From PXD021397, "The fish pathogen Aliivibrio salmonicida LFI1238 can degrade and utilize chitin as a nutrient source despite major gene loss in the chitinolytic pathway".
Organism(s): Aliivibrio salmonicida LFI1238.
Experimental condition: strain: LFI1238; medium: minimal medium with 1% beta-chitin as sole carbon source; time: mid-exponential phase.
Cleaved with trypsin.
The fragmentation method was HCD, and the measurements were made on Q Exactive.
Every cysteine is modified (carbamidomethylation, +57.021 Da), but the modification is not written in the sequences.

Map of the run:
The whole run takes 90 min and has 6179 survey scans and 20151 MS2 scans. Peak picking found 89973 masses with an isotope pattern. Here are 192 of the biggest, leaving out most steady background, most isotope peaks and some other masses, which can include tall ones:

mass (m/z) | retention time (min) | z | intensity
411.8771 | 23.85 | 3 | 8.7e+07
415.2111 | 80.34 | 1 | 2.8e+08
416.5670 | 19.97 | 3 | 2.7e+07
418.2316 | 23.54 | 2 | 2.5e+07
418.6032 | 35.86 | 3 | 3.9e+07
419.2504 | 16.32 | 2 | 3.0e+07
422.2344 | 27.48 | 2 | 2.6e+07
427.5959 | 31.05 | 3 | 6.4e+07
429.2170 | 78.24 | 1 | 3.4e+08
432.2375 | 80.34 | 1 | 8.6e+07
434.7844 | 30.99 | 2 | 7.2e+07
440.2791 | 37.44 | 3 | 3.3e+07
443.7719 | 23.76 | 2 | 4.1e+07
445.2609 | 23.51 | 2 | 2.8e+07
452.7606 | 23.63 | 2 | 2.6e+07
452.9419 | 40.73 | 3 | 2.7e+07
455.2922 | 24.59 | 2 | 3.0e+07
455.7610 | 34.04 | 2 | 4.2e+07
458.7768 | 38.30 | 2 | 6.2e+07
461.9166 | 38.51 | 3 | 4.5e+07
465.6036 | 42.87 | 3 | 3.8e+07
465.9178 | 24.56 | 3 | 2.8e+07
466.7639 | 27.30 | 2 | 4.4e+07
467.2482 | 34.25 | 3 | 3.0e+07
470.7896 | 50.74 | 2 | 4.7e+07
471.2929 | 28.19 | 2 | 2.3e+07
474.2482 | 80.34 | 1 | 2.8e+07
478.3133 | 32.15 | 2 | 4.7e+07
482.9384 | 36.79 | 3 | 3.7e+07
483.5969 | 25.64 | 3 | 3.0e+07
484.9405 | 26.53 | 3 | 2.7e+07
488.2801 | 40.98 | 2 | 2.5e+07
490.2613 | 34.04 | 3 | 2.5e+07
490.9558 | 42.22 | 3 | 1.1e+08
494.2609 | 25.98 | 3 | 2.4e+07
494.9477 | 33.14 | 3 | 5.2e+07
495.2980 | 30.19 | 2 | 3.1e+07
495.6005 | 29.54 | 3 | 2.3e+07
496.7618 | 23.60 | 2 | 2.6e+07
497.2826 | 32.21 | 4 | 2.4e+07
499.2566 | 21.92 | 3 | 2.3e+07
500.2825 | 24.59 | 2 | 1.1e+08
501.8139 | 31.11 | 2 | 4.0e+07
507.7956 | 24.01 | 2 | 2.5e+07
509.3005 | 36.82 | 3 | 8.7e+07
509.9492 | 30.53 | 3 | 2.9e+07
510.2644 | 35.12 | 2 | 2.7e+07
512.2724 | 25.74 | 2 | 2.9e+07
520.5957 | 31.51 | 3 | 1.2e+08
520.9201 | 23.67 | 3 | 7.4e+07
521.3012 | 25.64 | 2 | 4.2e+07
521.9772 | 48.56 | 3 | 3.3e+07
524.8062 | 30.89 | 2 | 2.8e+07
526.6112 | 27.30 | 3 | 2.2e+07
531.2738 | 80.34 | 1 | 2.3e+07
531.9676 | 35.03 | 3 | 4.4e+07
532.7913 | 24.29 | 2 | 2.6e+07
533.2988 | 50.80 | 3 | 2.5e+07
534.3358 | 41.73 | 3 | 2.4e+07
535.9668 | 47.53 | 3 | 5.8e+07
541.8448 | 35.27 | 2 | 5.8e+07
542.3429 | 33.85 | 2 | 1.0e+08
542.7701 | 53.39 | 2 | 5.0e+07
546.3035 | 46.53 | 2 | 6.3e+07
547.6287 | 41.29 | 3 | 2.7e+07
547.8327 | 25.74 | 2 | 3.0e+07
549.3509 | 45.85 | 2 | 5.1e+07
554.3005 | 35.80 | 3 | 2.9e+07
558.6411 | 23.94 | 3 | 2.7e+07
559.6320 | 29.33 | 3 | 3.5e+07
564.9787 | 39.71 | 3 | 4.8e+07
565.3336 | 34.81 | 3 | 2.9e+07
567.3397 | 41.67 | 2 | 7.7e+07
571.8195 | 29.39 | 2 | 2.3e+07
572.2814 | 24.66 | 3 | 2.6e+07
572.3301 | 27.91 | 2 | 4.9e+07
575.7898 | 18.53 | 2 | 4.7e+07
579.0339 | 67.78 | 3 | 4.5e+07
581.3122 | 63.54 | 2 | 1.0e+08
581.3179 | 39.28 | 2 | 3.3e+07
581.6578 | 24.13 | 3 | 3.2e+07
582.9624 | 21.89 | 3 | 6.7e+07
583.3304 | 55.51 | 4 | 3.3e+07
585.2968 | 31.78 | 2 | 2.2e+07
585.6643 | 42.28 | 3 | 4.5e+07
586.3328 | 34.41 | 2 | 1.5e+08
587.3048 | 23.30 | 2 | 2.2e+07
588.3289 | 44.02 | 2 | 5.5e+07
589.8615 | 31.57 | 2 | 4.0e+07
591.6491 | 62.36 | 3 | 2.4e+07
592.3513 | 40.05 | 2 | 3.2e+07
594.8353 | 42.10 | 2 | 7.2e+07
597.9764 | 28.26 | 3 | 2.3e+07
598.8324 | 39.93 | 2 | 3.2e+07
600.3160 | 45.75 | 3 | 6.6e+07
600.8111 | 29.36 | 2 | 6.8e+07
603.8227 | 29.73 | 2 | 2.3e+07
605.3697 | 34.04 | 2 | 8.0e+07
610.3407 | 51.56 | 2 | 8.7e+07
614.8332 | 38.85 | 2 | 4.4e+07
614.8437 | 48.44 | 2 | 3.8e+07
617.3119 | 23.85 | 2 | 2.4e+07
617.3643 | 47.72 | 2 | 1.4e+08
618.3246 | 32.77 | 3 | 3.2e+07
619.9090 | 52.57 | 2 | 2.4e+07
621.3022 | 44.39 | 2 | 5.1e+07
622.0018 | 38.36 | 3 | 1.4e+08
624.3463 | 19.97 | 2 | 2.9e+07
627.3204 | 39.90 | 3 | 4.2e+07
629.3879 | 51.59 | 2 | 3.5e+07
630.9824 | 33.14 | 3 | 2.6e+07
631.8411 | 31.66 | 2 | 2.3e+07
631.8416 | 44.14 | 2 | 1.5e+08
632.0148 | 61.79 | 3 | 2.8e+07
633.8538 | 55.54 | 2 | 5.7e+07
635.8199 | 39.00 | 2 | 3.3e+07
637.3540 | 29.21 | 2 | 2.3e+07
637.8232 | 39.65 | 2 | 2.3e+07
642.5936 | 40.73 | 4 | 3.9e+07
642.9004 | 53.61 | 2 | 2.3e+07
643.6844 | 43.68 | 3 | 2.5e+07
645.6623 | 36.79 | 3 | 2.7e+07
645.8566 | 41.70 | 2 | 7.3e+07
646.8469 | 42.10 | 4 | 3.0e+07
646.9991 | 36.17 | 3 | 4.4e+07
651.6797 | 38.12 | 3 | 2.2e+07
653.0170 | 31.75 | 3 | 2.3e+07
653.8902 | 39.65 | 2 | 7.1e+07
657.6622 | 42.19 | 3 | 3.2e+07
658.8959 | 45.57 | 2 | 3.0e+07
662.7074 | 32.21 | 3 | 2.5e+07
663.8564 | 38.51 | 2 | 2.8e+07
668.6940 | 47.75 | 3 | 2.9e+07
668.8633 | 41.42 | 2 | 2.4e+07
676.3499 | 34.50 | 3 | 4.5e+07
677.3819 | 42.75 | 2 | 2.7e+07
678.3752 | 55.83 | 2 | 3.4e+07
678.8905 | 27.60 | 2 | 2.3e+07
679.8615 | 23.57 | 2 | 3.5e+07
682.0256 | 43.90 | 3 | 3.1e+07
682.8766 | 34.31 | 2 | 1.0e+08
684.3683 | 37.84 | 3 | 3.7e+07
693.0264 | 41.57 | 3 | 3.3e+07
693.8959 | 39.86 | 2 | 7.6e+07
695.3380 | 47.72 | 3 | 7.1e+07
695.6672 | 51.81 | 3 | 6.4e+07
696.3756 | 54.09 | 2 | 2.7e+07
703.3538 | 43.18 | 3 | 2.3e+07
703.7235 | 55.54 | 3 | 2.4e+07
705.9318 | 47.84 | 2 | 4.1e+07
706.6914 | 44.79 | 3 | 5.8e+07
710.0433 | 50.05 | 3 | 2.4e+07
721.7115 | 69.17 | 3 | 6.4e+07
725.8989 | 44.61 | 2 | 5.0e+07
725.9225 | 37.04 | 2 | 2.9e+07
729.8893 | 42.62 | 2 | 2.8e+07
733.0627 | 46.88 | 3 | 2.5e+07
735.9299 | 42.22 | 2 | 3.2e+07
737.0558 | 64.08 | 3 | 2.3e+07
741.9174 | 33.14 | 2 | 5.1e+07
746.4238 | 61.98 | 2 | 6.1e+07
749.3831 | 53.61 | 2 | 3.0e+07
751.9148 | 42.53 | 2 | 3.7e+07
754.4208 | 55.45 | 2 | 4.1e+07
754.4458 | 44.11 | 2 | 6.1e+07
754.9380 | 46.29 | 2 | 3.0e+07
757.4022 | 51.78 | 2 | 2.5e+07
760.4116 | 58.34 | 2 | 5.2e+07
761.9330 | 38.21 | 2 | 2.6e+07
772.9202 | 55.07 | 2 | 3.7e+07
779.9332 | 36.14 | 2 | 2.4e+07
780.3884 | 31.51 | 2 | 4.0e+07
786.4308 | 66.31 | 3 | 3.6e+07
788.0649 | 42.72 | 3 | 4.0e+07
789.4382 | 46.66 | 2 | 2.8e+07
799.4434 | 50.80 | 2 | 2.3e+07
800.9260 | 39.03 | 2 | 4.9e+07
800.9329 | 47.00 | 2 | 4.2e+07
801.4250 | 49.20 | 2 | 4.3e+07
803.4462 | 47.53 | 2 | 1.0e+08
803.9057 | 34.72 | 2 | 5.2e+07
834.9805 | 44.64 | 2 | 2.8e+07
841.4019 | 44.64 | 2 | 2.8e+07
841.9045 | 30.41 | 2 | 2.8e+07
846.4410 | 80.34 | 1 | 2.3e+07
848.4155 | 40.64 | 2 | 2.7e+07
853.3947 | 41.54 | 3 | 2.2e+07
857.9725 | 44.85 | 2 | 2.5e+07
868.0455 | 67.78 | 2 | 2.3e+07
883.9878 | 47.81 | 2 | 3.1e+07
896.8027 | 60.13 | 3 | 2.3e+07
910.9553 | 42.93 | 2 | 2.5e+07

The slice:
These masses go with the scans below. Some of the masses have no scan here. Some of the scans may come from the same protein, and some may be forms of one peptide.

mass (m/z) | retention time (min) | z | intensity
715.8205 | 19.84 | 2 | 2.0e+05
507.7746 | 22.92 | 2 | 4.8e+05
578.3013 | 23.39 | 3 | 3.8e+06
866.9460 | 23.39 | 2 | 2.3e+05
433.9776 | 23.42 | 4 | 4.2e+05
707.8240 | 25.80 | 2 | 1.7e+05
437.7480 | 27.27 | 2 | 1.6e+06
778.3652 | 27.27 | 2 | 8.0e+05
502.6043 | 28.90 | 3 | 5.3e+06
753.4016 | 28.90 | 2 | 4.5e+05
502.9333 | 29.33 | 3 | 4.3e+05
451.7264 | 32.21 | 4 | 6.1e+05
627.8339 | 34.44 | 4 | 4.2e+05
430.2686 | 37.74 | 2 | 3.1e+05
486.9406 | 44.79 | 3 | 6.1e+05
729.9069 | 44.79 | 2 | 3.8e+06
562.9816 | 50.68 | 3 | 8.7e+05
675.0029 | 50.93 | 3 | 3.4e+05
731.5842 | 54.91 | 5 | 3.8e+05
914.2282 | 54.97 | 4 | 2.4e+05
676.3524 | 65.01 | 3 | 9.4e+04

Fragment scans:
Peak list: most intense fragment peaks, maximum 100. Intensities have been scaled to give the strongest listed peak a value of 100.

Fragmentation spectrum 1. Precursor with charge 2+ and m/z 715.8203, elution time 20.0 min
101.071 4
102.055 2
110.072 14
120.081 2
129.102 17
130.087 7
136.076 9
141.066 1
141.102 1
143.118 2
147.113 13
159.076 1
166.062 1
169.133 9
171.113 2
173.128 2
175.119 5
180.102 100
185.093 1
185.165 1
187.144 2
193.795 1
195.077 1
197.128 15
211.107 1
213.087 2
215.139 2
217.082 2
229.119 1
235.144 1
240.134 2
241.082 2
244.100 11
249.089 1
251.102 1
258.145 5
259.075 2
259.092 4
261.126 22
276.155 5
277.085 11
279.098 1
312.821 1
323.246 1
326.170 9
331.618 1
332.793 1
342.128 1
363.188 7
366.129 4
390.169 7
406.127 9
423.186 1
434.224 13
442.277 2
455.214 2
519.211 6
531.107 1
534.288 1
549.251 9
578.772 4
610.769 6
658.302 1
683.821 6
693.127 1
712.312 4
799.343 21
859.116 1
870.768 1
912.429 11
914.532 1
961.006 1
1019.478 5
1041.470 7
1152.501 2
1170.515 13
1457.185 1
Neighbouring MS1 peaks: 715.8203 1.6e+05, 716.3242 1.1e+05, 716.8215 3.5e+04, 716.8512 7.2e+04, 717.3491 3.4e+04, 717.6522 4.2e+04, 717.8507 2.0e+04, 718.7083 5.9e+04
Assigned peaks: y1 +K 147.113 | y2 +E 276.155 | y3 +S 363.188 | y4 +A 434.224 | y5 +D 549.251 | y6 +Y 712.312 | y7 +S 799.343 | y8 +I 912.429 | y9 +E 1041.470 | y10 +E 1170.515 | b2 +LM[Oxidation] 261.126 | b3 +E 390.169 | b4 +E 519.211 | y1-H2O 129.102 | y1-NH3 130.087 | y2-H2O 258.145 | y10-H2O 1152.501 | b2-CH4SO 197.128 | b3-CH4SO 326.170 | b4-CH4SO 455.214 | p-CH4SO²⁺ 683.821 | int SYD 366.129 | int M[Oxidation]EE 406.127 | E immonium 102.055 | Y immonium 136.076
Candidate peptides:
1. LM[Oxidation]EEISYDASEK - 99%
Protein: ATP-dependent protease ATPase subunit HslU (hslU, B6EML9)

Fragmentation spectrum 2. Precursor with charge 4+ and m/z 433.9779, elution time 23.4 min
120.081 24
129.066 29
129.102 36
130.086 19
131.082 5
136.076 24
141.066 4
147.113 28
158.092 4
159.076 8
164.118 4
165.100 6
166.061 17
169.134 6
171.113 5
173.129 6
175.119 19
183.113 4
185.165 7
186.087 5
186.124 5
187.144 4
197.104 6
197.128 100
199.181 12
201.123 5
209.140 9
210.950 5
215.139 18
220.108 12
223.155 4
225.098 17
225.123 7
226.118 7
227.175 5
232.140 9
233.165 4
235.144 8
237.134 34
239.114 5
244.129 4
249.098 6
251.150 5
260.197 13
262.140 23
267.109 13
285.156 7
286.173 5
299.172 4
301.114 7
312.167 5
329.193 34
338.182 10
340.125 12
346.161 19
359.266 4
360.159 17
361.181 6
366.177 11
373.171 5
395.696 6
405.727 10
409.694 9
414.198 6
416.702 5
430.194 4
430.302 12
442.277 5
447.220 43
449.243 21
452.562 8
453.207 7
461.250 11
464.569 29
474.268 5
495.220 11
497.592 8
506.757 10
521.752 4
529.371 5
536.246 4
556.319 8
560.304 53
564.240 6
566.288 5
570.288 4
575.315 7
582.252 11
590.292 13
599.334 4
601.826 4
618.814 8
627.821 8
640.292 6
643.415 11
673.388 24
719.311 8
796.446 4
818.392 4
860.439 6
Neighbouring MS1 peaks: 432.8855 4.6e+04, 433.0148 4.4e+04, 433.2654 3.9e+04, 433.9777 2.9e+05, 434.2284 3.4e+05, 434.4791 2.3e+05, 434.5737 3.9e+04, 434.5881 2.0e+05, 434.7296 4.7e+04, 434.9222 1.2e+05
Assigned peaks: y1 +K 147.113 | y2 +D 262.140 | y4 +GQ 447.220 | y5 +I 560.304 | y6 +I 673.388 | y7²⁺ +H 405.727 | y8²⁺ +S 449.243 | y9²⁺ +D 506.757 | y11²⁺ +EL 627.821 | y12³⁺ +H 464.569 | y13³⁺ +V 497.592 | y1-H2O 129.102 | y1-NH3 130.086 | y2-H2O 244.129 | y3-NH3 373.171 | y4-NH3 430.194 | y11-H2O²⁺ 618.814 | b2-H2O 225.123 | b4-H2O 461.250 | b5-H2O 590.292 | b9-H2O²⁺ 521.752 | a2 215.139 | int IGQ 299.172 | int GQD 301.114 | int SHI 338.182 | int DSH 340.125 | int VHE 366.177 | int IGQD 414.198 | int LDSH 453.207 | int HELD 495.220
Candidate peptides:
1. EIVHELDSHIIGQDK - 99%
Protein: ATP-dependent protease ATPase subunit HslU (hslU, B6EML9)

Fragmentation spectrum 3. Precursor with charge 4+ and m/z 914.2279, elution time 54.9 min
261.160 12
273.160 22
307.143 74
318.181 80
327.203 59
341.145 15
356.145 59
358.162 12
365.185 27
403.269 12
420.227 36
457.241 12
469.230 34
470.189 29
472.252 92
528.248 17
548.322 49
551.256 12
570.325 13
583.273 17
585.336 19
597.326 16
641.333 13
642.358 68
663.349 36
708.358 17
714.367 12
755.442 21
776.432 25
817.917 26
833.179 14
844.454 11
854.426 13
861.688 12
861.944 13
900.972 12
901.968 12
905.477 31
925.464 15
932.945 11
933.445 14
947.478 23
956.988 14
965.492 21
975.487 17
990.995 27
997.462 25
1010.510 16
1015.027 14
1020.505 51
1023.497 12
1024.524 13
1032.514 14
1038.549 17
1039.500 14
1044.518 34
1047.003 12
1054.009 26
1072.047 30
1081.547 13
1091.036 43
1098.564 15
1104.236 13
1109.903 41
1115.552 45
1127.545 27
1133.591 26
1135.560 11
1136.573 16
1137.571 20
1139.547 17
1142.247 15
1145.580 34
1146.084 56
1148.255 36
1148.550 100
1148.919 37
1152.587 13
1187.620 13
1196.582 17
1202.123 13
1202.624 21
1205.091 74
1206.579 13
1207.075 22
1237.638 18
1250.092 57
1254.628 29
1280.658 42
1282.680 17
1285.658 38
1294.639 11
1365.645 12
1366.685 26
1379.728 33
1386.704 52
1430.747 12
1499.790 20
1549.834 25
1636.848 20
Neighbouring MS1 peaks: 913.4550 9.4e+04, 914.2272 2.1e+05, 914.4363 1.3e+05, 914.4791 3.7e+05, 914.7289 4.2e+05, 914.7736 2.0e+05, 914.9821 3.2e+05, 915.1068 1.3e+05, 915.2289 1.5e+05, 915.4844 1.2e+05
Assigned peaks: y2 +CK 307.143 | y3 +I 420.227 | y4 +K 548.322 | y5 +D 663.349 | y6 +I 776.432 | y7 +E 905.477 | y8 +D 1020.505 | y9 +I 1133.591 | y10 +F 1280.658 | y11 +V 1379.728 | y13 +GI 1549.834 | y15²⁺ +NH 900.972 | y16²⁺ +E 965.492 | y17²⁺ +V 1015.027 | y18²⁺ +N 1072.047 | y19²⁺ +F 1145.580 | y20²⁺ +I 1202.123 | y21²⁺ +A 1237.638 | y28³⁺ 1109.903 | b3 +LVN 327.203 | b19²⁺ 1081.547 | b21²⁺ +IV 1187.620 | y19-H2O²⁺ 1136.573 | b18-NH3²⁺ 1044.518 | int NPE 341.145 | int PEE 356.145 | int IDE 358.162 | int KEQA 457.241 | int PEEL 469.230 | int NPEE 470.189 | int PEELK 597.326 | y19²⁺ M+1 1146.084 | y20²⁺ M+1 1202.624
Candidate peptides:
1. LVNPEELKEQAIFNVENHGIVFIDEIDKICK - 99%
Protein: ATP-dependent protease ATPase subunit HslU (hslU, B6EML9)
Looks chimeric with: LESGTFLEDDLRPYYSDVLYSMK [z=3] - y3 365.185 | y4 528.248 | y5 641.333 | y11 1365.645

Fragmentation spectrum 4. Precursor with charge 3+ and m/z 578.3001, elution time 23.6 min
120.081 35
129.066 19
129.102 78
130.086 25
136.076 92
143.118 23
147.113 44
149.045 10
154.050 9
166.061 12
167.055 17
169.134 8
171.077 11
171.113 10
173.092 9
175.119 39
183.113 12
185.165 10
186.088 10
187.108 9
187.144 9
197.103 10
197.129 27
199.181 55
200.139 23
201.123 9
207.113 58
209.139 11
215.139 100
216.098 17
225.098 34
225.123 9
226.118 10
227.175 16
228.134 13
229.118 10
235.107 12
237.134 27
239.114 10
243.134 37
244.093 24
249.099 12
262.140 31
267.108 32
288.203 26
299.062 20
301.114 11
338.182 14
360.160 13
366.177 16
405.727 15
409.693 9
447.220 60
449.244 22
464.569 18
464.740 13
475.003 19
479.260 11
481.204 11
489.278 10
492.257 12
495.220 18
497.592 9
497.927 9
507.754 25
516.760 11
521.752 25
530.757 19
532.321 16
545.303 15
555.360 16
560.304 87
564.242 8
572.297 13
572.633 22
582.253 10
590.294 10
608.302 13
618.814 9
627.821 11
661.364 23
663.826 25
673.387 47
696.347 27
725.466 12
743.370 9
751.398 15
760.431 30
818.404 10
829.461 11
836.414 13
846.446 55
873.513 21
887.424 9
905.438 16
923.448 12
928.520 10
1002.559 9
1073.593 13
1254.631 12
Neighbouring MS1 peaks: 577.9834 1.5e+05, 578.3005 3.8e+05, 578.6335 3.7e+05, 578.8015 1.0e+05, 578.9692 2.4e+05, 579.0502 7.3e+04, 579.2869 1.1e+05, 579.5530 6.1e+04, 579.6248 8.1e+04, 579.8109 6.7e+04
The same neutral mass as scan 2, in a different charge state and at about the same time. The peaks in common include scan 2's y4, y5, y6, y7²⁺, y8²⁺, y11²⁺, y12³⁺ and y13³⁺.
Assigned peaks: y1 +K 147.113 | y2 +D 262.140 | y4 +GQ 447.220 | y5 +I 560.304 | y6 +I 673.387 | y7²⁺ +H 405.727 | y8²⁺ +S 449.244 | y11 +ELD 1254.631 | y11²⁺ 627.821 | y12²⁺ +H 696.347 | y12³⁺ 464.569 | y13³⁺ +V 497.592 | b2 +EI 243.134 | b4 +VH 479.260 | b5 +E 608.302 | b7 +LD 836.414 | b8 +S 923.448 | b9²⁺ +H 530.757 | y1-H2O 129.102 | y1-NH3 130.086 | y11-H2O²⁺ 618.814 | b2-H2O 225.123 | b5-H2O 590.294 | b7-H2O 818.404 | b8-H2O 905.438 | b9-H2O²⁺ 521.752 | a2 215.139 | p-H2O³⁺ 572.297 | int GQD 301.114 | int SHI 338.182 | int VHE 366.177 | int HELD 495.220 | y13³⁺ M+1 497.927 | p-H2O³⁺ M+1 572.633
Candidate peptides:
1. EIVHELDSHIIGQDK - 99%
Protein: ATP-dependent protease ATPase subunit HslU (hslU, B6EML9)

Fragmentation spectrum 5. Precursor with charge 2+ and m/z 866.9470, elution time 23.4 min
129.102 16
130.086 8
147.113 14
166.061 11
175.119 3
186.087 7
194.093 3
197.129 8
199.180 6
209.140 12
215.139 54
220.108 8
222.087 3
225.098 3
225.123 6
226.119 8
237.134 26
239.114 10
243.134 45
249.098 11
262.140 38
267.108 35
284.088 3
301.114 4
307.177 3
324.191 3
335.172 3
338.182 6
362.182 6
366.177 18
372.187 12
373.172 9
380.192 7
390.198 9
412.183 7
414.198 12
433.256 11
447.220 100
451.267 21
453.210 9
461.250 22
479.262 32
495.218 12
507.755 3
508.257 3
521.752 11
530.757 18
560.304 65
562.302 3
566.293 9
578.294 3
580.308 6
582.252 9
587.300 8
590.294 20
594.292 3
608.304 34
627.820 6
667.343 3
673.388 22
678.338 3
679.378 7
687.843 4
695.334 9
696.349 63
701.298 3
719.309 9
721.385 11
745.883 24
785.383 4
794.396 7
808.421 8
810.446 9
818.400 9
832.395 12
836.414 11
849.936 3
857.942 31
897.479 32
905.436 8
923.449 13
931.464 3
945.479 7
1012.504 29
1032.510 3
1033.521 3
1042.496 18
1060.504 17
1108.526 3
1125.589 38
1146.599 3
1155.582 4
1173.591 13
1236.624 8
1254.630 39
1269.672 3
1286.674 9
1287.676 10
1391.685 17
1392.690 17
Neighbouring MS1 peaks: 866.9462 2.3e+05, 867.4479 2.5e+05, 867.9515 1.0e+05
Same neutral mass as scan 4, in a different charge state and at about the same time. The peaks in common include scan 4's y1, y2, y4, y5, y6, y11, y11²⁺ and y12²⁺.
Assigned peaks: y1 +K 147.113 | y2 +D 262.140 | y3 +Q 390.198 | y4 +G 447.220 | y5 +I 560.304 | y6 +I 673.388 | y7 +H 810.446 | y8 +S 897.479 | y9 +D 1012.504 | y10 +L 1125.589 | y11 +E 1254.630 | y11²⁺ 627.820 | y12 +H 1391.685 | y12²⁺ 696.349 | y13²⁺ +V 745.883 | b2 +EI 243.134 | b4 +VH 479.262 | b5 +E 608.304 | b6 +L 721.385 | b7 +D 836.414 | b8 +S 923.449 | b9 +H 1060.504 | b9²⁺ 530.757 | b10 +I 1173.591 | b10²⁺ 587.300 | b11 +I 1286.674 | y1-H2O 129.102 | y1-NH3 130.086 | y3-H2O 372.187 | y3-NH3 373.172 | y11-H2O 1236.624 | b2-H2O 225.123 | b3-H2O 324.191 | b4-H2O 461.250 | b5-H2O 590.294 | b7-H2O 818.400 | b8-H2O 905.436 | b9-H2O 1042.496 | b9-H2O²⁺ 521.752 | b10-H2O 1155.582 | b10-H2O²⁺ 578.294 | b14-NH3²⁺ 785.383 | a2 215.139 | a4 451.267 | a5 580.308 | a7 808.421 | a9 1032.510 | p-H2O²⁺ 857.942 | int GQ 186.087 | int VH-CO 209.140 | int SH 225.098 | int VH 237.134 | int HE-CO 239.114 | int HE-H2O 249.098 | int HE 267.108 | int GQD 301.114 | int SHI 338.182 | int HEL-H2O 362.182 | int VHE 366.177 | int HEL 380.192 | int IGQD 414.198 | int LDSH 453.210 | int HELD 495.218 | a9 M+1 1033.521 | b11 M+1 1287.676 | y12 M+1 1392.690
Candidate peptides:
1. EIVHELDSHIIGQDK - 99%
Protein: ATP-dependent protease ATPase subunit HslU (hslU, B6EML9)

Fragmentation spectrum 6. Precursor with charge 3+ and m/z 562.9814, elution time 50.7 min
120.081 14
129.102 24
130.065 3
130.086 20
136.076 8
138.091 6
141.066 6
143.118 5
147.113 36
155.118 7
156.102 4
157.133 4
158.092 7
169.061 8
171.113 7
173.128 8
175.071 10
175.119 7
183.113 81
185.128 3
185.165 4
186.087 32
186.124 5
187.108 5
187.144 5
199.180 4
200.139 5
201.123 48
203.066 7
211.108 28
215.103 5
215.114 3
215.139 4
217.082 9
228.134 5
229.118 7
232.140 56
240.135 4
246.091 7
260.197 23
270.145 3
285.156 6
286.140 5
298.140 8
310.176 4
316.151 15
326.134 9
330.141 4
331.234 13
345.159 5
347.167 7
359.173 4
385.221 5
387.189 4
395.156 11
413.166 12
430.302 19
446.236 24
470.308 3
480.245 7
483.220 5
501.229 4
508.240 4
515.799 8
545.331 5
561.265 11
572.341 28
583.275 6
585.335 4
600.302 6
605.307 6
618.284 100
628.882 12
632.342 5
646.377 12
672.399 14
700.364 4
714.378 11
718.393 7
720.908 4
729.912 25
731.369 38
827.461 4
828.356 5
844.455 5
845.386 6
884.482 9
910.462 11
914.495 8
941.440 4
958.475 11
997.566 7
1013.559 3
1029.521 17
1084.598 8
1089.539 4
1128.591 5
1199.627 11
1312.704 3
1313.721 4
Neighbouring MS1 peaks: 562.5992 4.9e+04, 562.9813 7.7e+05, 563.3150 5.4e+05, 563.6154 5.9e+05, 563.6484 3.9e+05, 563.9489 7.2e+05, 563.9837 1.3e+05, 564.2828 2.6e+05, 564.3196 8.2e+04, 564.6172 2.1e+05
Assigned peaks: y1 +K 147.113 | y2 +I 260.197 | y3 +A 331.234 | y4 +V 430.302 | y5 +D 545.331 | y6 +T 646.377 | y9²⁺ +RDL 515.799 | y10²⁺ +I 572.341 | y11²⁺ +I 628.882 | y12²⁺ +S 672.399 | y13²⁺ +D 729.912 | b2 +EV 229.118 | b13²⁺ 714.378 | y1-H2O 129.102 | y1-NH3 130.086 | y9-NH3 1013.559 | y13-H2O²⁺ 720.908 | b2-H2O 211.108 | b3-H2O 326.134 | b4-H2O 413.166 | b8-H2O 910.462 | a2 201.123 | a3 316.151 | int DVA 286.140 | int IRD 385.221 | int TDVA 387.189 | int SIIR 470.308
Candidate peptides:
1. EVDSIIRDLTDVAIK - 99%
Protein: ATP-dependent protease ATPase subunit HslU (hslU, B6EML9)
Looks chimeric with: ANVSEVMNLIGDVDGR [z=3] - y1 175.119 | b2 186.087 | y2 232.140 | b3 285.156 | y3 347.167 | y4 446.236 | b5 501.229 | y5 561.265 | b6 600.302 | y6 618.284 | y7 731.369 | y8 844.455 | b8 845.386 | y10 1089.539

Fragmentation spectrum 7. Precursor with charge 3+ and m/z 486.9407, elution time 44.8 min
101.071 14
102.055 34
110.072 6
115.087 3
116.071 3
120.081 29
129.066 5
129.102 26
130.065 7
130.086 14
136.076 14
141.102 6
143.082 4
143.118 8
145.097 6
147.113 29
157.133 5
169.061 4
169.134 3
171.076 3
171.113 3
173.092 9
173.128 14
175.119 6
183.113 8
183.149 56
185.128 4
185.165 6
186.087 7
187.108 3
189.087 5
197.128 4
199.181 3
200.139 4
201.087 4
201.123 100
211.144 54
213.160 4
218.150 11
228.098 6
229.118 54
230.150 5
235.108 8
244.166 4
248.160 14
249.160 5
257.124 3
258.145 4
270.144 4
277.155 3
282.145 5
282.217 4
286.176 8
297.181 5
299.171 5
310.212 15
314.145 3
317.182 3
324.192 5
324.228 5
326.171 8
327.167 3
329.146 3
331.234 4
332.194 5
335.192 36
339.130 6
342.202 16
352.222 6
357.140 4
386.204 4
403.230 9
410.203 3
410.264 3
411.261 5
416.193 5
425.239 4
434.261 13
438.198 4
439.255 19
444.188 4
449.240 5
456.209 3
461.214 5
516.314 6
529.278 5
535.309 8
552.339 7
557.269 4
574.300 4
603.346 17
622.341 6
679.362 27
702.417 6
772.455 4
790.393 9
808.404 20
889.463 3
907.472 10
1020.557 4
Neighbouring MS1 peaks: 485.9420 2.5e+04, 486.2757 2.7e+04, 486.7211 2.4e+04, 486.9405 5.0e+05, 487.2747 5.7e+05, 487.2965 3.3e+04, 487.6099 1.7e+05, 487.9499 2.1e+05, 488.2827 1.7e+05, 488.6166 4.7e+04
Assigned peaks: y1 +K 147.113 | y2 +T 248.160 | y3 +S 335.192 | y4 +V 434.261 | y5 +T 535.309 | y6 +S 622.341 | y7 +G 679.362 | y8 +E 808.404 | y9 +V 907.472 | y10 +L 1020.557 | b2 +DL 229.118 | b3 +L 342.202 | b4 +P 439.255 | b5 +L 552.339 | y1-H2O 129.102 | y1-NH3 130.086 | y2-H2O 230.150 | y2-NH3²⁺ 116.071 | y3-H2O 317.182 | y8-H2O 790.393 | y9-H2O 889.463 | b3-H2O 324.192 | a2 201.123 | a4 411.261 | int PLV 310.212 | int LLP 324.228 | E immonium 102.055
Candidate peptides:
1. DLLPLVEGSTVSTK - 99%
Protein: ATP-dependent protease ATPase subunit HslU (hslU, B6EML9)

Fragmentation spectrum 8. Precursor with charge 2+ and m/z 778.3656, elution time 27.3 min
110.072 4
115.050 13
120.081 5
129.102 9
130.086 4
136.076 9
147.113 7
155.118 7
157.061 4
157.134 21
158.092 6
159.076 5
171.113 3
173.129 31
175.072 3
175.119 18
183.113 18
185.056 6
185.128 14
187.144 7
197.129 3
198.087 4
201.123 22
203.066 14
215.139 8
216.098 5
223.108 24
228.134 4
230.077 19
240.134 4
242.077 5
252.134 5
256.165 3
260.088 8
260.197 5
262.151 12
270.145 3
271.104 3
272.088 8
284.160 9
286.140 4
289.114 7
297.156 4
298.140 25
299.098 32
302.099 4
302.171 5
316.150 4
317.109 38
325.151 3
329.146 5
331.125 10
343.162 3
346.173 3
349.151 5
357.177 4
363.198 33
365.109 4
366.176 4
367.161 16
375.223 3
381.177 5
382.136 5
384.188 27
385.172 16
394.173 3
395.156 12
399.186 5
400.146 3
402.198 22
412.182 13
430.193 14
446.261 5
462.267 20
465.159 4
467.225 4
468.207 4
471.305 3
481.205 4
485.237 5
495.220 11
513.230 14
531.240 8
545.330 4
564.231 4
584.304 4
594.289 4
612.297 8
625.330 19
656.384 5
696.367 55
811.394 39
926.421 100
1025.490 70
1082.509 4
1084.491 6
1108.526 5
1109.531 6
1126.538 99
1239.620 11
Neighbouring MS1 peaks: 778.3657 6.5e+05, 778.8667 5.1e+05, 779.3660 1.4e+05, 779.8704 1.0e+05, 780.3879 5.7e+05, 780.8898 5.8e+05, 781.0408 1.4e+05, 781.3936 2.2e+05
Assigned peaks: y1 +R 175.119 | y2 +S 262.151 | y3 +T 363.198 | y4 +V 462.267 | y5 +Y 625.330 | y6 +A 696.367 | y7 +D 811.394 | y8 +D 926.421 | y9 +V 1025.490 | y10 +T 1126.538 | y11 +L 1239.620 | b2 +GG 115.050 | b3 +D 230.077 | b4 +S 317.109 | b5 +L 430.193 | b6 +T 531.240 | y1-NH3 158.092 | y3-NH3 346.173 | y10-H2O 1108.526 | b4-H2O 299.098 | b5-H2O 412.182 | b6-H2O 513.230 | b7-H2O 612.297 | a4 289.114 | a5 402.198 | int SL-CO 173.129 | int DS-CO 175.072 | int SL-H2O 183.113 | int DS-H2O 185.056 | int LT-CO 187.144 | int LT-H2O 197.129 | int SL 201.123 | int DS 203.066 | int LT 215.139 | int GDS-H2O 242.077 | int GDS 260.088 | int SLT-H2O 284.160 | int DSL-H2O 298.140 | int DDA 302.099 | int SLT 302.171 | int DSL 316.150 | int DDAY 465.159 | Y immonium 136.076 | y10-H2O M+1 1109.531
Candidate peptides:
1. GGDSLTVDDAYVTSR - 99%
Protein: ATP-dependent protease ATPase subunit HslU (hslU, B6EML9)

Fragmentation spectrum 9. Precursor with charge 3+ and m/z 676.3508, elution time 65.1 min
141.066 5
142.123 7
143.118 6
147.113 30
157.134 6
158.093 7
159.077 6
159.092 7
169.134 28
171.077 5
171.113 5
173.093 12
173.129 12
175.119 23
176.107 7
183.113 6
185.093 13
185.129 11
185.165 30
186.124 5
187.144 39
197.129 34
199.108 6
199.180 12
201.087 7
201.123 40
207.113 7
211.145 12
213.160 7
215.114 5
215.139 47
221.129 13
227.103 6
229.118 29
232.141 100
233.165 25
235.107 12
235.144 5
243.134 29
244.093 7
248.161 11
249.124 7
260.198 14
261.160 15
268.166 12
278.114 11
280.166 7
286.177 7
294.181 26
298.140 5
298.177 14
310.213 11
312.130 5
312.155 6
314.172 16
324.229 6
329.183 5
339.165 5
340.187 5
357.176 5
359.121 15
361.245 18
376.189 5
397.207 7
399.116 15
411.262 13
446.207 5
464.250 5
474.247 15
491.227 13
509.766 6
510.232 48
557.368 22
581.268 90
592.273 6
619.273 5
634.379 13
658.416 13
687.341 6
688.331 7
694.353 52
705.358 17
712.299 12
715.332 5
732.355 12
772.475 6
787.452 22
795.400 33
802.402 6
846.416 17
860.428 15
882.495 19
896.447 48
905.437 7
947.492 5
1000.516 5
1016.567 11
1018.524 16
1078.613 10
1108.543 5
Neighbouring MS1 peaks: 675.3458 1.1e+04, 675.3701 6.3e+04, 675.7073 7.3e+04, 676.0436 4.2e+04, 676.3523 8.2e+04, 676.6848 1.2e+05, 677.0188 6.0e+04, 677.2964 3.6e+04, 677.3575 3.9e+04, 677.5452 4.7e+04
Assigned peaks: y1 +R 175.119 | y2 +G 232.141 | y4 +YD 510.232 | y5 +A 581.268 | y6 +L 694.353 | y7 +T 795.400 | y8 +T 896.447 | b2 +LT 215.139 | b4 +GG 329.183 | b7 +YNV 705.358 | b9 +IE 947.492 | b10 +A 1018.524 | y1-NH3 158.093 | y2-NH3 215.114 | y6-NH3²⁺ 339.165 | b2-H2O 197.129 | b7-H2O 687.341 | b7-NH3 688.331 | b10-H2O 1000.516 | a2 187.144 | int ALT-H2O 268.166 | int GGY 278.114 | int ALT 286.177 | int IEA 314.172
Candidate peptides:
1. LTGGYNVIEALTTLAYDGR - 99%
Protein: Exported protein (VSAL_I1069, B6EIW0)
Looks chimeric with: YGPEIEIFPVTFSISLSK [z=3] - y1 147.113 | y6 634.379 | b7 802.402 | y8 882.495 | y10 1078.613

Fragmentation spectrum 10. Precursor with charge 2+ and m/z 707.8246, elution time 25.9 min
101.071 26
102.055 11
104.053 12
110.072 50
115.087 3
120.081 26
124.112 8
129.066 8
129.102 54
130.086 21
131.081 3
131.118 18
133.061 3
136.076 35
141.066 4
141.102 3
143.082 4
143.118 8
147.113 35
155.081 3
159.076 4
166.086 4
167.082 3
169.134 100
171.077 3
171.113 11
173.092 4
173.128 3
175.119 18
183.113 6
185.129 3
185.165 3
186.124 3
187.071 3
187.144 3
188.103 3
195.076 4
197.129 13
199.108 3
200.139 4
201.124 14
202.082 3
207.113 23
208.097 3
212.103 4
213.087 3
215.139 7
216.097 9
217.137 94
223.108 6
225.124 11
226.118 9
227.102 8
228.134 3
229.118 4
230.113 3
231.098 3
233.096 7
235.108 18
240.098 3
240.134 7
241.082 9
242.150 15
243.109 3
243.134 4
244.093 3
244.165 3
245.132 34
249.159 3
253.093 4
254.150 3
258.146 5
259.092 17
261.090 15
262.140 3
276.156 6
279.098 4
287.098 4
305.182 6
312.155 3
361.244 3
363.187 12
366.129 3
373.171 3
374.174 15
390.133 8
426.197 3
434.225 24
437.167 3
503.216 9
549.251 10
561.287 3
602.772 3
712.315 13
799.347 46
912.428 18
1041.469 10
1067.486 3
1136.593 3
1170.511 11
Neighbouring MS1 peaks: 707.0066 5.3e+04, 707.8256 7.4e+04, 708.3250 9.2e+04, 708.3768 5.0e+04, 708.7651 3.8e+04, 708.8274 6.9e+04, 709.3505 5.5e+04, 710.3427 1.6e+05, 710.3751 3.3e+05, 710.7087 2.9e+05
Relative to scan 1, this peptide measures about 15.99 Da lighter. The peaks in common include scan 1's y3, y4, y5, y6, y7, y8, y9 and y10. Moved by the same mass: scan 1's b2 to 245.132, b3 to 374.174, b4 to 503.216.
Assigned peaks: y1 +K 147.113 | y2 +E 276.156 | y3 +S 363.187 | y4 +A 434.225 | y5 +D 549.251 | y6 +Y 712.315 | y7 +S 799.347 | y8 +I 912.428 | y9 +E 1041.469 | y10 +E 1170.511 | b2 +LM 245.132 | b3 +E 374.174 | b4 +E 503.216 | y1-H2O 129.102 | y1-NH3 130.086 | y2-H2O 258.146 | a2 217.137 | int SYD 366.129 | int MEE 390.133 | int SYDA 437.167 | E immonium 102.055 | M immonium 104.053 | Y immonium 136.076
Candidate peptides:
1. LMEEISYDASEK - 99%
Protein: ATP-dependent protease ATPase subunit HslU (hslU, B6EML9)

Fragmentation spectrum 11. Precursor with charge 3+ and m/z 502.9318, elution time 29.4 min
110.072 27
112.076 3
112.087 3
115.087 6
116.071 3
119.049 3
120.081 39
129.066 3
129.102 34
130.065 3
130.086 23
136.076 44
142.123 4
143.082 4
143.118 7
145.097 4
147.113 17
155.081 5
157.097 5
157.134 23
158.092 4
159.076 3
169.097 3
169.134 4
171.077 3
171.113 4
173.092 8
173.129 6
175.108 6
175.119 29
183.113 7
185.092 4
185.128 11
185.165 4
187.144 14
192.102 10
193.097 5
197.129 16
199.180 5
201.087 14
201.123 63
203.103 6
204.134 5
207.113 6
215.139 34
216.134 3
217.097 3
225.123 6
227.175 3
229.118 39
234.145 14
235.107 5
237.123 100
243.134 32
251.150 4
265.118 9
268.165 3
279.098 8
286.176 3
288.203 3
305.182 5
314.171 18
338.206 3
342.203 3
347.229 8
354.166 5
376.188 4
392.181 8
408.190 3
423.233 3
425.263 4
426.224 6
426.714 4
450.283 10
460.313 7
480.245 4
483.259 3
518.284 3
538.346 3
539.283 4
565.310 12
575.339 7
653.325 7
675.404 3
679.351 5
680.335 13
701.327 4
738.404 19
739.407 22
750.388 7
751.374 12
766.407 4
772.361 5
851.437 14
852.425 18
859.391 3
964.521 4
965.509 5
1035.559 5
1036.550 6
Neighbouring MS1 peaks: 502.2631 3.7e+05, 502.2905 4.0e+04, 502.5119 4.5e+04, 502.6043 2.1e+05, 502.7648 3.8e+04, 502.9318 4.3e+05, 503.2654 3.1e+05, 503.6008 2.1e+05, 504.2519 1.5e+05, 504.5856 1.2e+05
Assigned peaks: y1 +R 175.119 | y3 +FK 450.283 | y4 +D 565.310 | y5 +N[Deamidated] 680.335 | y6 +A 751.374 | y6²⁺ 376.188 | y7 +T 852.425 | y7²⁺ 426.714 | y8 +L 965.509 | y8²⁺ 483.259 | y9 +A 1036.550 | b2 +VE 229.118 | b3 +L 342.203 | y1-NH3 158.092 | b7-H2O 738.404 | a2 201.123 | int ALT-H2O 268.165 | int ALT 286.176 | int LEA 314.171 | R-NH3 immonium 112.087 | F immonium 120.081
Candidate peptides:
1. VELEALTAN[Deamidated]DFKR - 98%
Protein: ATP-dependent protease ATPase subunit HslU (hslU, B6EML9)

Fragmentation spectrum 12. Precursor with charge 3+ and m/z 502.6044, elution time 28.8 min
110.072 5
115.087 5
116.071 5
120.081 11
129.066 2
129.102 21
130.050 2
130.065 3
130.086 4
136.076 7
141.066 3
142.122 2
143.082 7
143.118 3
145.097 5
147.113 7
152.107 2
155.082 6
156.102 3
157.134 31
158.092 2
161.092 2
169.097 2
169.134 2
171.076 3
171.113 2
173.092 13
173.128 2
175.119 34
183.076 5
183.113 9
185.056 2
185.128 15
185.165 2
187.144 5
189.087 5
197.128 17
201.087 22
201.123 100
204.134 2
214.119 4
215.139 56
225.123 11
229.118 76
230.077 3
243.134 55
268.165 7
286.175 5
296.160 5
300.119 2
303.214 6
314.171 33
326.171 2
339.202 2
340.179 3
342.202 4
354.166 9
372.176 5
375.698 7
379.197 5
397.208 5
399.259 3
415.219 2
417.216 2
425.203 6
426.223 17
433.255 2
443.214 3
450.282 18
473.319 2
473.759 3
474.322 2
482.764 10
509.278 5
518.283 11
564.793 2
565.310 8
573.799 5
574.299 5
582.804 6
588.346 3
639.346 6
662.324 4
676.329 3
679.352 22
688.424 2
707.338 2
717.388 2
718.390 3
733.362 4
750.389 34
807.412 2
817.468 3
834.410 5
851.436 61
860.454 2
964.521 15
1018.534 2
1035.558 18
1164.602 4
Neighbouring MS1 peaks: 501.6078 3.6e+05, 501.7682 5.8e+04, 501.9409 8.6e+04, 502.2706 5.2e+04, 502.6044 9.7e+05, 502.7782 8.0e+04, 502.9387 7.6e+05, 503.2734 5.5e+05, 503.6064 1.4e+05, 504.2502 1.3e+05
Against scan 11, the neutral mass is about 0.98 Da lighter. Shared peaks include that scan's b2, b3, y1, y3 and y4. Shifted by that mass, divided by the ion's charge: that scan's y5 to 679.352, y6 to 750.389, y6²⁺ to 375.698, y7 to 851.436, y7²⁺ to 426.223.
Assigned peaks: y1 +R 175.119 | y2 +K 303.214 | y3 +F 450.282 | y4 +D 565.310 | y5 +N 679.352 | y5²⁺ 340.179 | y6 +A 750.389 | y6²⁺ 375.698 | y7 +T 851.436 | y7²⁺ 426.223 | y8 +L 964.521 | y8²⁺ 482.764 | y9 +A 1035.558 | y9²⁺ 518.283 | y10 +E 1164.602 | y10²⁺ 582.804 | y11²⁺ +L 639.346 | b2 +VE 229.118 | b3 +L 342.202 | y1-NH3 158.092 | y3-NH3 433.255 | y5-NH3 662.324 | y6-NH3 733.362 | y7-NH3 834.410 | y7-H2O²⁺ 417.216 | y8-H2O²⁺ 473.759 | y9-NH3 1018.534 | y9-H2O²⁺ 509.278 | y10-H2O²⁺ 573.799 | a2 201.123 | int TA-CO 145.097 | int TA-H2O 155.082 | int AL-CO 157.134 | int TA 173.092 | int EA-H2O 183.076 | int AL 185.128 | int LT-CO 187.144 | int LT-H2O 197.128 | int EA 201.087 | int LT 215.139 | int EL-H2O 225.123 | int ND 230.077 | int EL 243.134 | int ALT-H2O 268.165 | int ALT 286.175 | int LEA-H2O 296.160 | int LEA 314.171 | int ELE-H2O 354.166 | int ELE 372.176 | int EALT 415.219 | int ELEA 443.214 | F immonium 120.081 | y10-H2O²⁺ M+1 574.299
Candidate peptides:
1. VELEALTANDFKR - 99%
Protein: ATP-dependent protease ATPase subunit HslU (hslU, B6EML9)

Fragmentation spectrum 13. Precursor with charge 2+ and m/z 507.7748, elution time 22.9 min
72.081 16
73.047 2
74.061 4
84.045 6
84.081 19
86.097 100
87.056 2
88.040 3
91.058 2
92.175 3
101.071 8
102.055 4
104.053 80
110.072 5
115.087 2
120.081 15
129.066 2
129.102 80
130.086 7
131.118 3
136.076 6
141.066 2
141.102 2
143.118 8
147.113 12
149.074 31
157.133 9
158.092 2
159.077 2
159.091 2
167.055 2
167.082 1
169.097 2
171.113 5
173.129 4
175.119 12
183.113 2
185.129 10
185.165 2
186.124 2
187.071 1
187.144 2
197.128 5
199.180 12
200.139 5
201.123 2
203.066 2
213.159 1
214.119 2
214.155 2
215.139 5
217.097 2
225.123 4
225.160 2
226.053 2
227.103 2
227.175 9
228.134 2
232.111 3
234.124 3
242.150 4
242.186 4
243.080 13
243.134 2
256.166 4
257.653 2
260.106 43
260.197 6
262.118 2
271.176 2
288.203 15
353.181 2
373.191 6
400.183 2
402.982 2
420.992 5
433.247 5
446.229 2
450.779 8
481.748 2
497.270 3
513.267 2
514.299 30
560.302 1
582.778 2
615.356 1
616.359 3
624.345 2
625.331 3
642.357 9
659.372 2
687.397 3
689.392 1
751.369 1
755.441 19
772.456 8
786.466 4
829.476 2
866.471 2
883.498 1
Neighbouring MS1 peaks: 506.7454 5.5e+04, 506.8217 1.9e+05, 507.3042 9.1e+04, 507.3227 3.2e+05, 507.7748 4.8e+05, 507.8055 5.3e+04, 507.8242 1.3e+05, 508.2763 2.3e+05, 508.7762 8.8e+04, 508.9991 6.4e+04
Assigned peaks: y1 +R 175.119 | y2 +L 288.203 | y4 +PE 514.299 | y4²⁺ 257.653 | y5 +Q 642.357 | y6 +L 755.441 | y7 +Q 883.498 | b2 +MQ 260.106 | b3 +L 373.191 | y1-NH3 158.092 | y2-NH3 271.176 | y4-NH3 497.270 | y5-H2O 624.345 | y5-NH3 625.331 | y7-NH3 866.471 | y7-H2O²⁺ 433.247 | b2-NH3 243.080 | a2 232.111 | int QL-CO 214.155 | int EL-CO 215.139 | int EL-H2O 225.123 | int PE 227.103 | int QL 242.150 | int EL 243.134 | E-H2O immonium 84.045 | L/I immonium 86.097 | Q immonium 101.071 | E immonium 102.055 | M immonium 104.053
Candidate peptides:
1. MQLQPELR - 99%
Protein: ATP-dependent protease ATPase subunit HslU (hslU, B6EML9)

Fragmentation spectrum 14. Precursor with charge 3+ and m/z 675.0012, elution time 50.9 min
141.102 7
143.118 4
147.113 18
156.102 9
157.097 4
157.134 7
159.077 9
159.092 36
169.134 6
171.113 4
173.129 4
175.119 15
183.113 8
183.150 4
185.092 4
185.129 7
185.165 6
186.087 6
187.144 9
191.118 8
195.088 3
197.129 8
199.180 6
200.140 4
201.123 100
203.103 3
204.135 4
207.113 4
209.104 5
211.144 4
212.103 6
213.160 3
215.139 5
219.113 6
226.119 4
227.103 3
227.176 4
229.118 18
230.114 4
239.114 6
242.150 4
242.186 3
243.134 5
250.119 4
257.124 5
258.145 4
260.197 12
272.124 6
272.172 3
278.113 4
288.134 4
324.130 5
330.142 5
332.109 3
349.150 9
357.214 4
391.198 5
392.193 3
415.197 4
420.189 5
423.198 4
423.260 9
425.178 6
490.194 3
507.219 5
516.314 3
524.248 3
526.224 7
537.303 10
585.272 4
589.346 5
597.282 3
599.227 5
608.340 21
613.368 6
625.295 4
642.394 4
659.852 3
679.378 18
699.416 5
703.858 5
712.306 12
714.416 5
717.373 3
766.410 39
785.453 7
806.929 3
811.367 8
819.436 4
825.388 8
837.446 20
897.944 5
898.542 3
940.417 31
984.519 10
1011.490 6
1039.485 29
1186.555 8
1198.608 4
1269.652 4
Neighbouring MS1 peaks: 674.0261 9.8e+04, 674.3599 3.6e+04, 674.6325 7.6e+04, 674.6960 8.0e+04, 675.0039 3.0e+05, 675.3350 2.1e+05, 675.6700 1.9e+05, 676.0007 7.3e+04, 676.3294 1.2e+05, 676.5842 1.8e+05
Assigned peaks: y1 +K 147.113 | y2 +L 260.197 | y3 +Y 423.260 | y4 +N 537.303 | y5 +A 608.340 | y6 +A 679.378 | y7 +S 766.410 | y8 +A 837.446 | y9 +F 984.519 | y11 +DV 1198.608 | y12 +A 1269.652 | y13²⁺ +H 703.858 | y16²⁺ +WTT 897.944 | b2 +DI 229.118 | b3 +W 415.197 | b7 825.388 | b8 +D 940.417 | b9 +V 1039.485 | b10 +F 1186.555 | y2-H2O 242.186 | y8-H2O 819.436 | a2 201.123 | a9 1011.490 | int AS 159.077 | int TT-H2O 185.092 | int AN 186.087 | int FA-CO 191.118 | int TT 203.103 | int HA 209.104 | int ASA-H2O 212.103 | int FA 219.113 | int ASA 230.114 | int TH 239.114 | int NY-CO 250.119 | int AAN 257.124 | int NY 278.113 | int WT 288.134 | int HAD 324.130 | int ANY 349.150 | int NYL 391.198 | int AANY 420.189 | int HADV 423.198 | int THAD 425.178 | W immonium 159.092
Candidate peptides:
1. DIWTTHADVFASAANYLK - 99%
Protein: Exported protein (VSAL_I1069, B6EIW0)

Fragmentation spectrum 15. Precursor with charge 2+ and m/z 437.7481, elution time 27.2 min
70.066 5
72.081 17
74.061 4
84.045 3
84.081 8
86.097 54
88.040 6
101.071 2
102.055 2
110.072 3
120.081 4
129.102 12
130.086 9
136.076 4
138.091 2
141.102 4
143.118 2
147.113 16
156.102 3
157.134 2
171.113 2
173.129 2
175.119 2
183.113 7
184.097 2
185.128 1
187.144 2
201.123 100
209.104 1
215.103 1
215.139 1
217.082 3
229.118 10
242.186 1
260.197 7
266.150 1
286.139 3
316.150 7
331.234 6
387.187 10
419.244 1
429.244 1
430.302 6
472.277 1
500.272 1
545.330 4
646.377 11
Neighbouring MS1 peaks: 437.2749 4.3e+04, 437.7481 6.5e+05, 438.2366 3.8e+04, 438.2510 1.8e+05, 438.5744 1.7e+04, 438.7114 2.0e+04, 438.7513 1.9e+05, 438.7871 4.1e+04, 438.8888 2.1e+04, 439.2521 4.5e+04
Against scan 6, the neutral mass is about 812.44 Da lighter. The peaks in common include scan 6's y1, y2, y3, y4, y5 and y6.
Assigned peaks: y1 +K 147.113 | y2 +I 260.197 | y3 +A 331.234 | y4 +V 430.302 | y5 +D 545.330 | y6 +T 646.377 | b2 +DL 229.118 | y1-H2O 129.102 | y1-NH3 130.086 | y2-H2O 242.186 | a1 88.040 | a2 201.123 | int VA-CO 143.118 | int AI-CO 157.134 | int VA 171.113 | int AI 185.128 | int LT-CO 187.144 | int DV 215.103 | int LT 215.139 | int TD 217.082 | int DVA 286.139 | int TDV 316.150 | int TDVA 387.187 | V immonium 72.081 | T immonium 74.061 | K-NH3 immonium 84.081 | L/I immonium 86.097
Candidate peptides:
1. DLTDVAIK - 99%
Protein: ATP-dependent protease ATPase subunit HslU (hslU, B6EML9)

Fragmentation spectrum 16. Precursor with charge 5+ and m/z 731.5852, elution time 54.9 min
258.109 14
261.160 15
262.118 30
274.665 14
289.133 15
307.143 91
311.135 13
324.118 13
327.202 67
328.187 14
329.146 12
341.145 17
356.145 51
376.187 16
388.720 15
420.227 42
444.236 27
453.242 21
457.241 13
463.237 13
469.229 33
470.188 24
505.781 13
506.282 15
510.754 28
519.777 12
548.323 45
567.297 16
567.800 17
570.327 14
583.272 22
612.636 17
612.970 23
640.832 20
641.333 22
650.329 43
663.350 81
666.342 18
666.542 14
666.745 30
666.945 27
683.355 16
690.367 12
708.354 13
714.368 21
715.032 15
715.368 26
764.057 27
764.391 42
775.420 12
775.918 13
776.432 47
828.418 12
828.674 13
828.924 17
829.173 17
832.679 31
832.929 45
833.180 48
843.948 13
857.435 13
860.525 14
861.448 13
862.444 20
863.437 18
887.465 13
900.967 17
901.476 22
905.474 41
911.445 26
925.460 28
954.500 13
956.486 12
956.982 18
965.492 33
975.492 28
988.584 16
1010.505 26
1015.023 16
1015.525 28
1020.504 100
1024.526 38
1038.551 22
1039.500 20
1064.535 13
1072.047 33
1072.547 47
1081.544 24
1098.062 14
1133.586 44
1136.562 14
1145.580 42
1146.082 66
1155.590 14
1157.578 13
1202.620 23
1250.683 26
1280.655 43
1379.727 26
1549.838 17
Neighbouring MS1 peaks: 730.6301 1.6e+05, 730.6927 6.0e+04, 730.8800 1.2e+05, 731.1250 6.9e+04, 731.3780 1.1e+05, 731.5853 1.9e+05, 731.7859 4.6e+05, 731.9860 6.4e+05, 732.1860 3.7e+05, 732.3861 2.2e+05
Same neutral mass as scan 3, in a different charge state and at about the same time. Recurring here: scan 3's y10, y11, y13, y15²⁺, y16²⁺, y17²⁺, y18²⁺ and y19²⁺.
Assigned peaks: y2 +CK 307.143 | y3 +I 420.227 | y4 +K 548.323 | y4²⁺ 274.665 | y5 +D 663.350 | y6 +I 776.432 | y6²⁺ 388.720 | y7 +E 905.474 | y7²⁺ 453.242 | y8 +D 1020.504 | y8²⁺ 510.754 | y9 +I 1133.586 | y9²⁺ 567.297 | y10 +F 1280.655 | y10²⁺ 640.832 | y11 +V 1379.727 | y11²⁺ 690.367 | y13 +GI 1549.838 | y13²⁺ 775.420 | y14²⁺ +H 843.948 | y15²⁺ +N 900.967 | y16²⁺ +E 965.492 | y17²⁺ +V 1015.023 | y18²⁺ +N 1072.047 | y18³⁺ 715.032 | y19²⁺ +F 1145.580 | y19³⁺ 764.057 | y28⁵⁺ 666.342 | b3 +LVN 327.202 | b19²⁺ 1081.544 | y2-H2O 289.133 | y7-H2O 887.465 | y7-H2O²⁺ 444.236 | y16-H2O²⁺ 956.486 | y16-NH3²⁺ 956.982 | b19-H2O²⁺ 1072.547 | int EQ 258.109 | int IF 261.160 | int FN 262.118 | int EQA-H2O 311.135 | int EQA 329.146 | int NPE 341.145 | int PEE 356.145 | int FID 376.187 | int KEQA 457.241 | int PEEL 469.229 | int NPEE 470.188 | y9²⁺ M+1 567.800 | y10²⁺ M+1 641.333 | y28⁵⁺ M+1 666.542 | y28⁵⁺ M+2 666.745 | y28⁵⁺ M+3 666.945 | y18³⁺ M+1 715.368 | y19³⁺ M+1 764.391 | y13²⁺ M+1 775.918 | y15²⁺ M+1 901.476 | y17²⁺ M+1 1015.525 | y19²⁺ M+1 1146.082
Candidate peptides:
1. LVNPEELKEQAIFNVENHGIVFIDEIDKICK - 99%
Protein: ATP-dependent protease ATPase subunit HslU (hslU, B6EML9)

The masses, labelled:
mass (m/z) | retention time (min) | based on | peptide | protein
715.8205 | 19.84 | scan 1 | LM[Oxidation]EEISYDASEK | hslU
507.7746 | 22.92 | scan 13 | MQLQPELR | hslU
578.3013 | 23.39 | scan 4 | EIVHELDSHIIGQDK | hslU
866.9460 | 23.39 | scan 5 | EIVHELDSHIIGQDK | hslU
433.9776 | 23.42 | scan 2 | EIVHELDSHIIGQDK | hslU
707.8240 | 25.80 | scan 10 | LMEEISYDASEK | hslU
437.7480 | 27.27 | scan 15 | DLTDVAIK | hslU
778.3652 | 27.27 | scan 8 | GGDSLTVDDAYVTSR | hslU
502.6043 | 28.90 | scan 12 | VELEALTANDFKR | hslU
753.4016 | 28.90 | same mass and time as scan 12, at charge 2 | VELEALTANDFKR | hslU
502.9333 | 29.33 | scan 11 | VELEALTAN[Deamidated]DFKR | hslU
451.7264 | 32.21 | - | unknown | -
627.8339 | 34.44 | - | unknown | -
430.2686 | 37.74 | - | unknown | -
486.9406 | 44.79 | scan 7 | DLLPLVEGSTVSTK | hslU
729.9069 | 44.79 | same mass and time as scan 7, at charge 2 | DLLPLVEGSTVSTK | hslU
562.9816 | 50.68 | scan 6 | EVDSIIRDLTDVAIK | hslU
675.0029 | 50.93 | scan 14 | DIWTTHADVFASAANYLK | Exported protein (B6EIW0)
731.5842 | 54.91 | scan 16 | LVNPEELKEQAIFNVENHGIVFIDEIDKICK | hslU
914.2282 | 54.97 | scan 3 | LVNPEELKEQAIFNVENHGIVFIDEIDKICK | hslU
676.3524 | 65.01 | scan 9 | LTGGYNVIEALTTLAYDGR | Exported protein (B6EIW0)

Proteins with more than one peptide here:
- Scans 1, 2, 3, 4, 5, 6, 7, 8, 10, 11, 12, 13, 15 and 16: 9 peptides of ATP-dependent protease ATPase subunit HslU (hslU, B6EML9). These scans cover residues 8-22, 38-45, 95-109, 234-264, 281-294, 331-343 and 403-429 of its 444 residues.
- Scans 9 and 14: 2 peptides of Exported protein (VSAL_I1069, B6EIW0). These scans cover residues 129-147 and 205-222 of its 324 residues.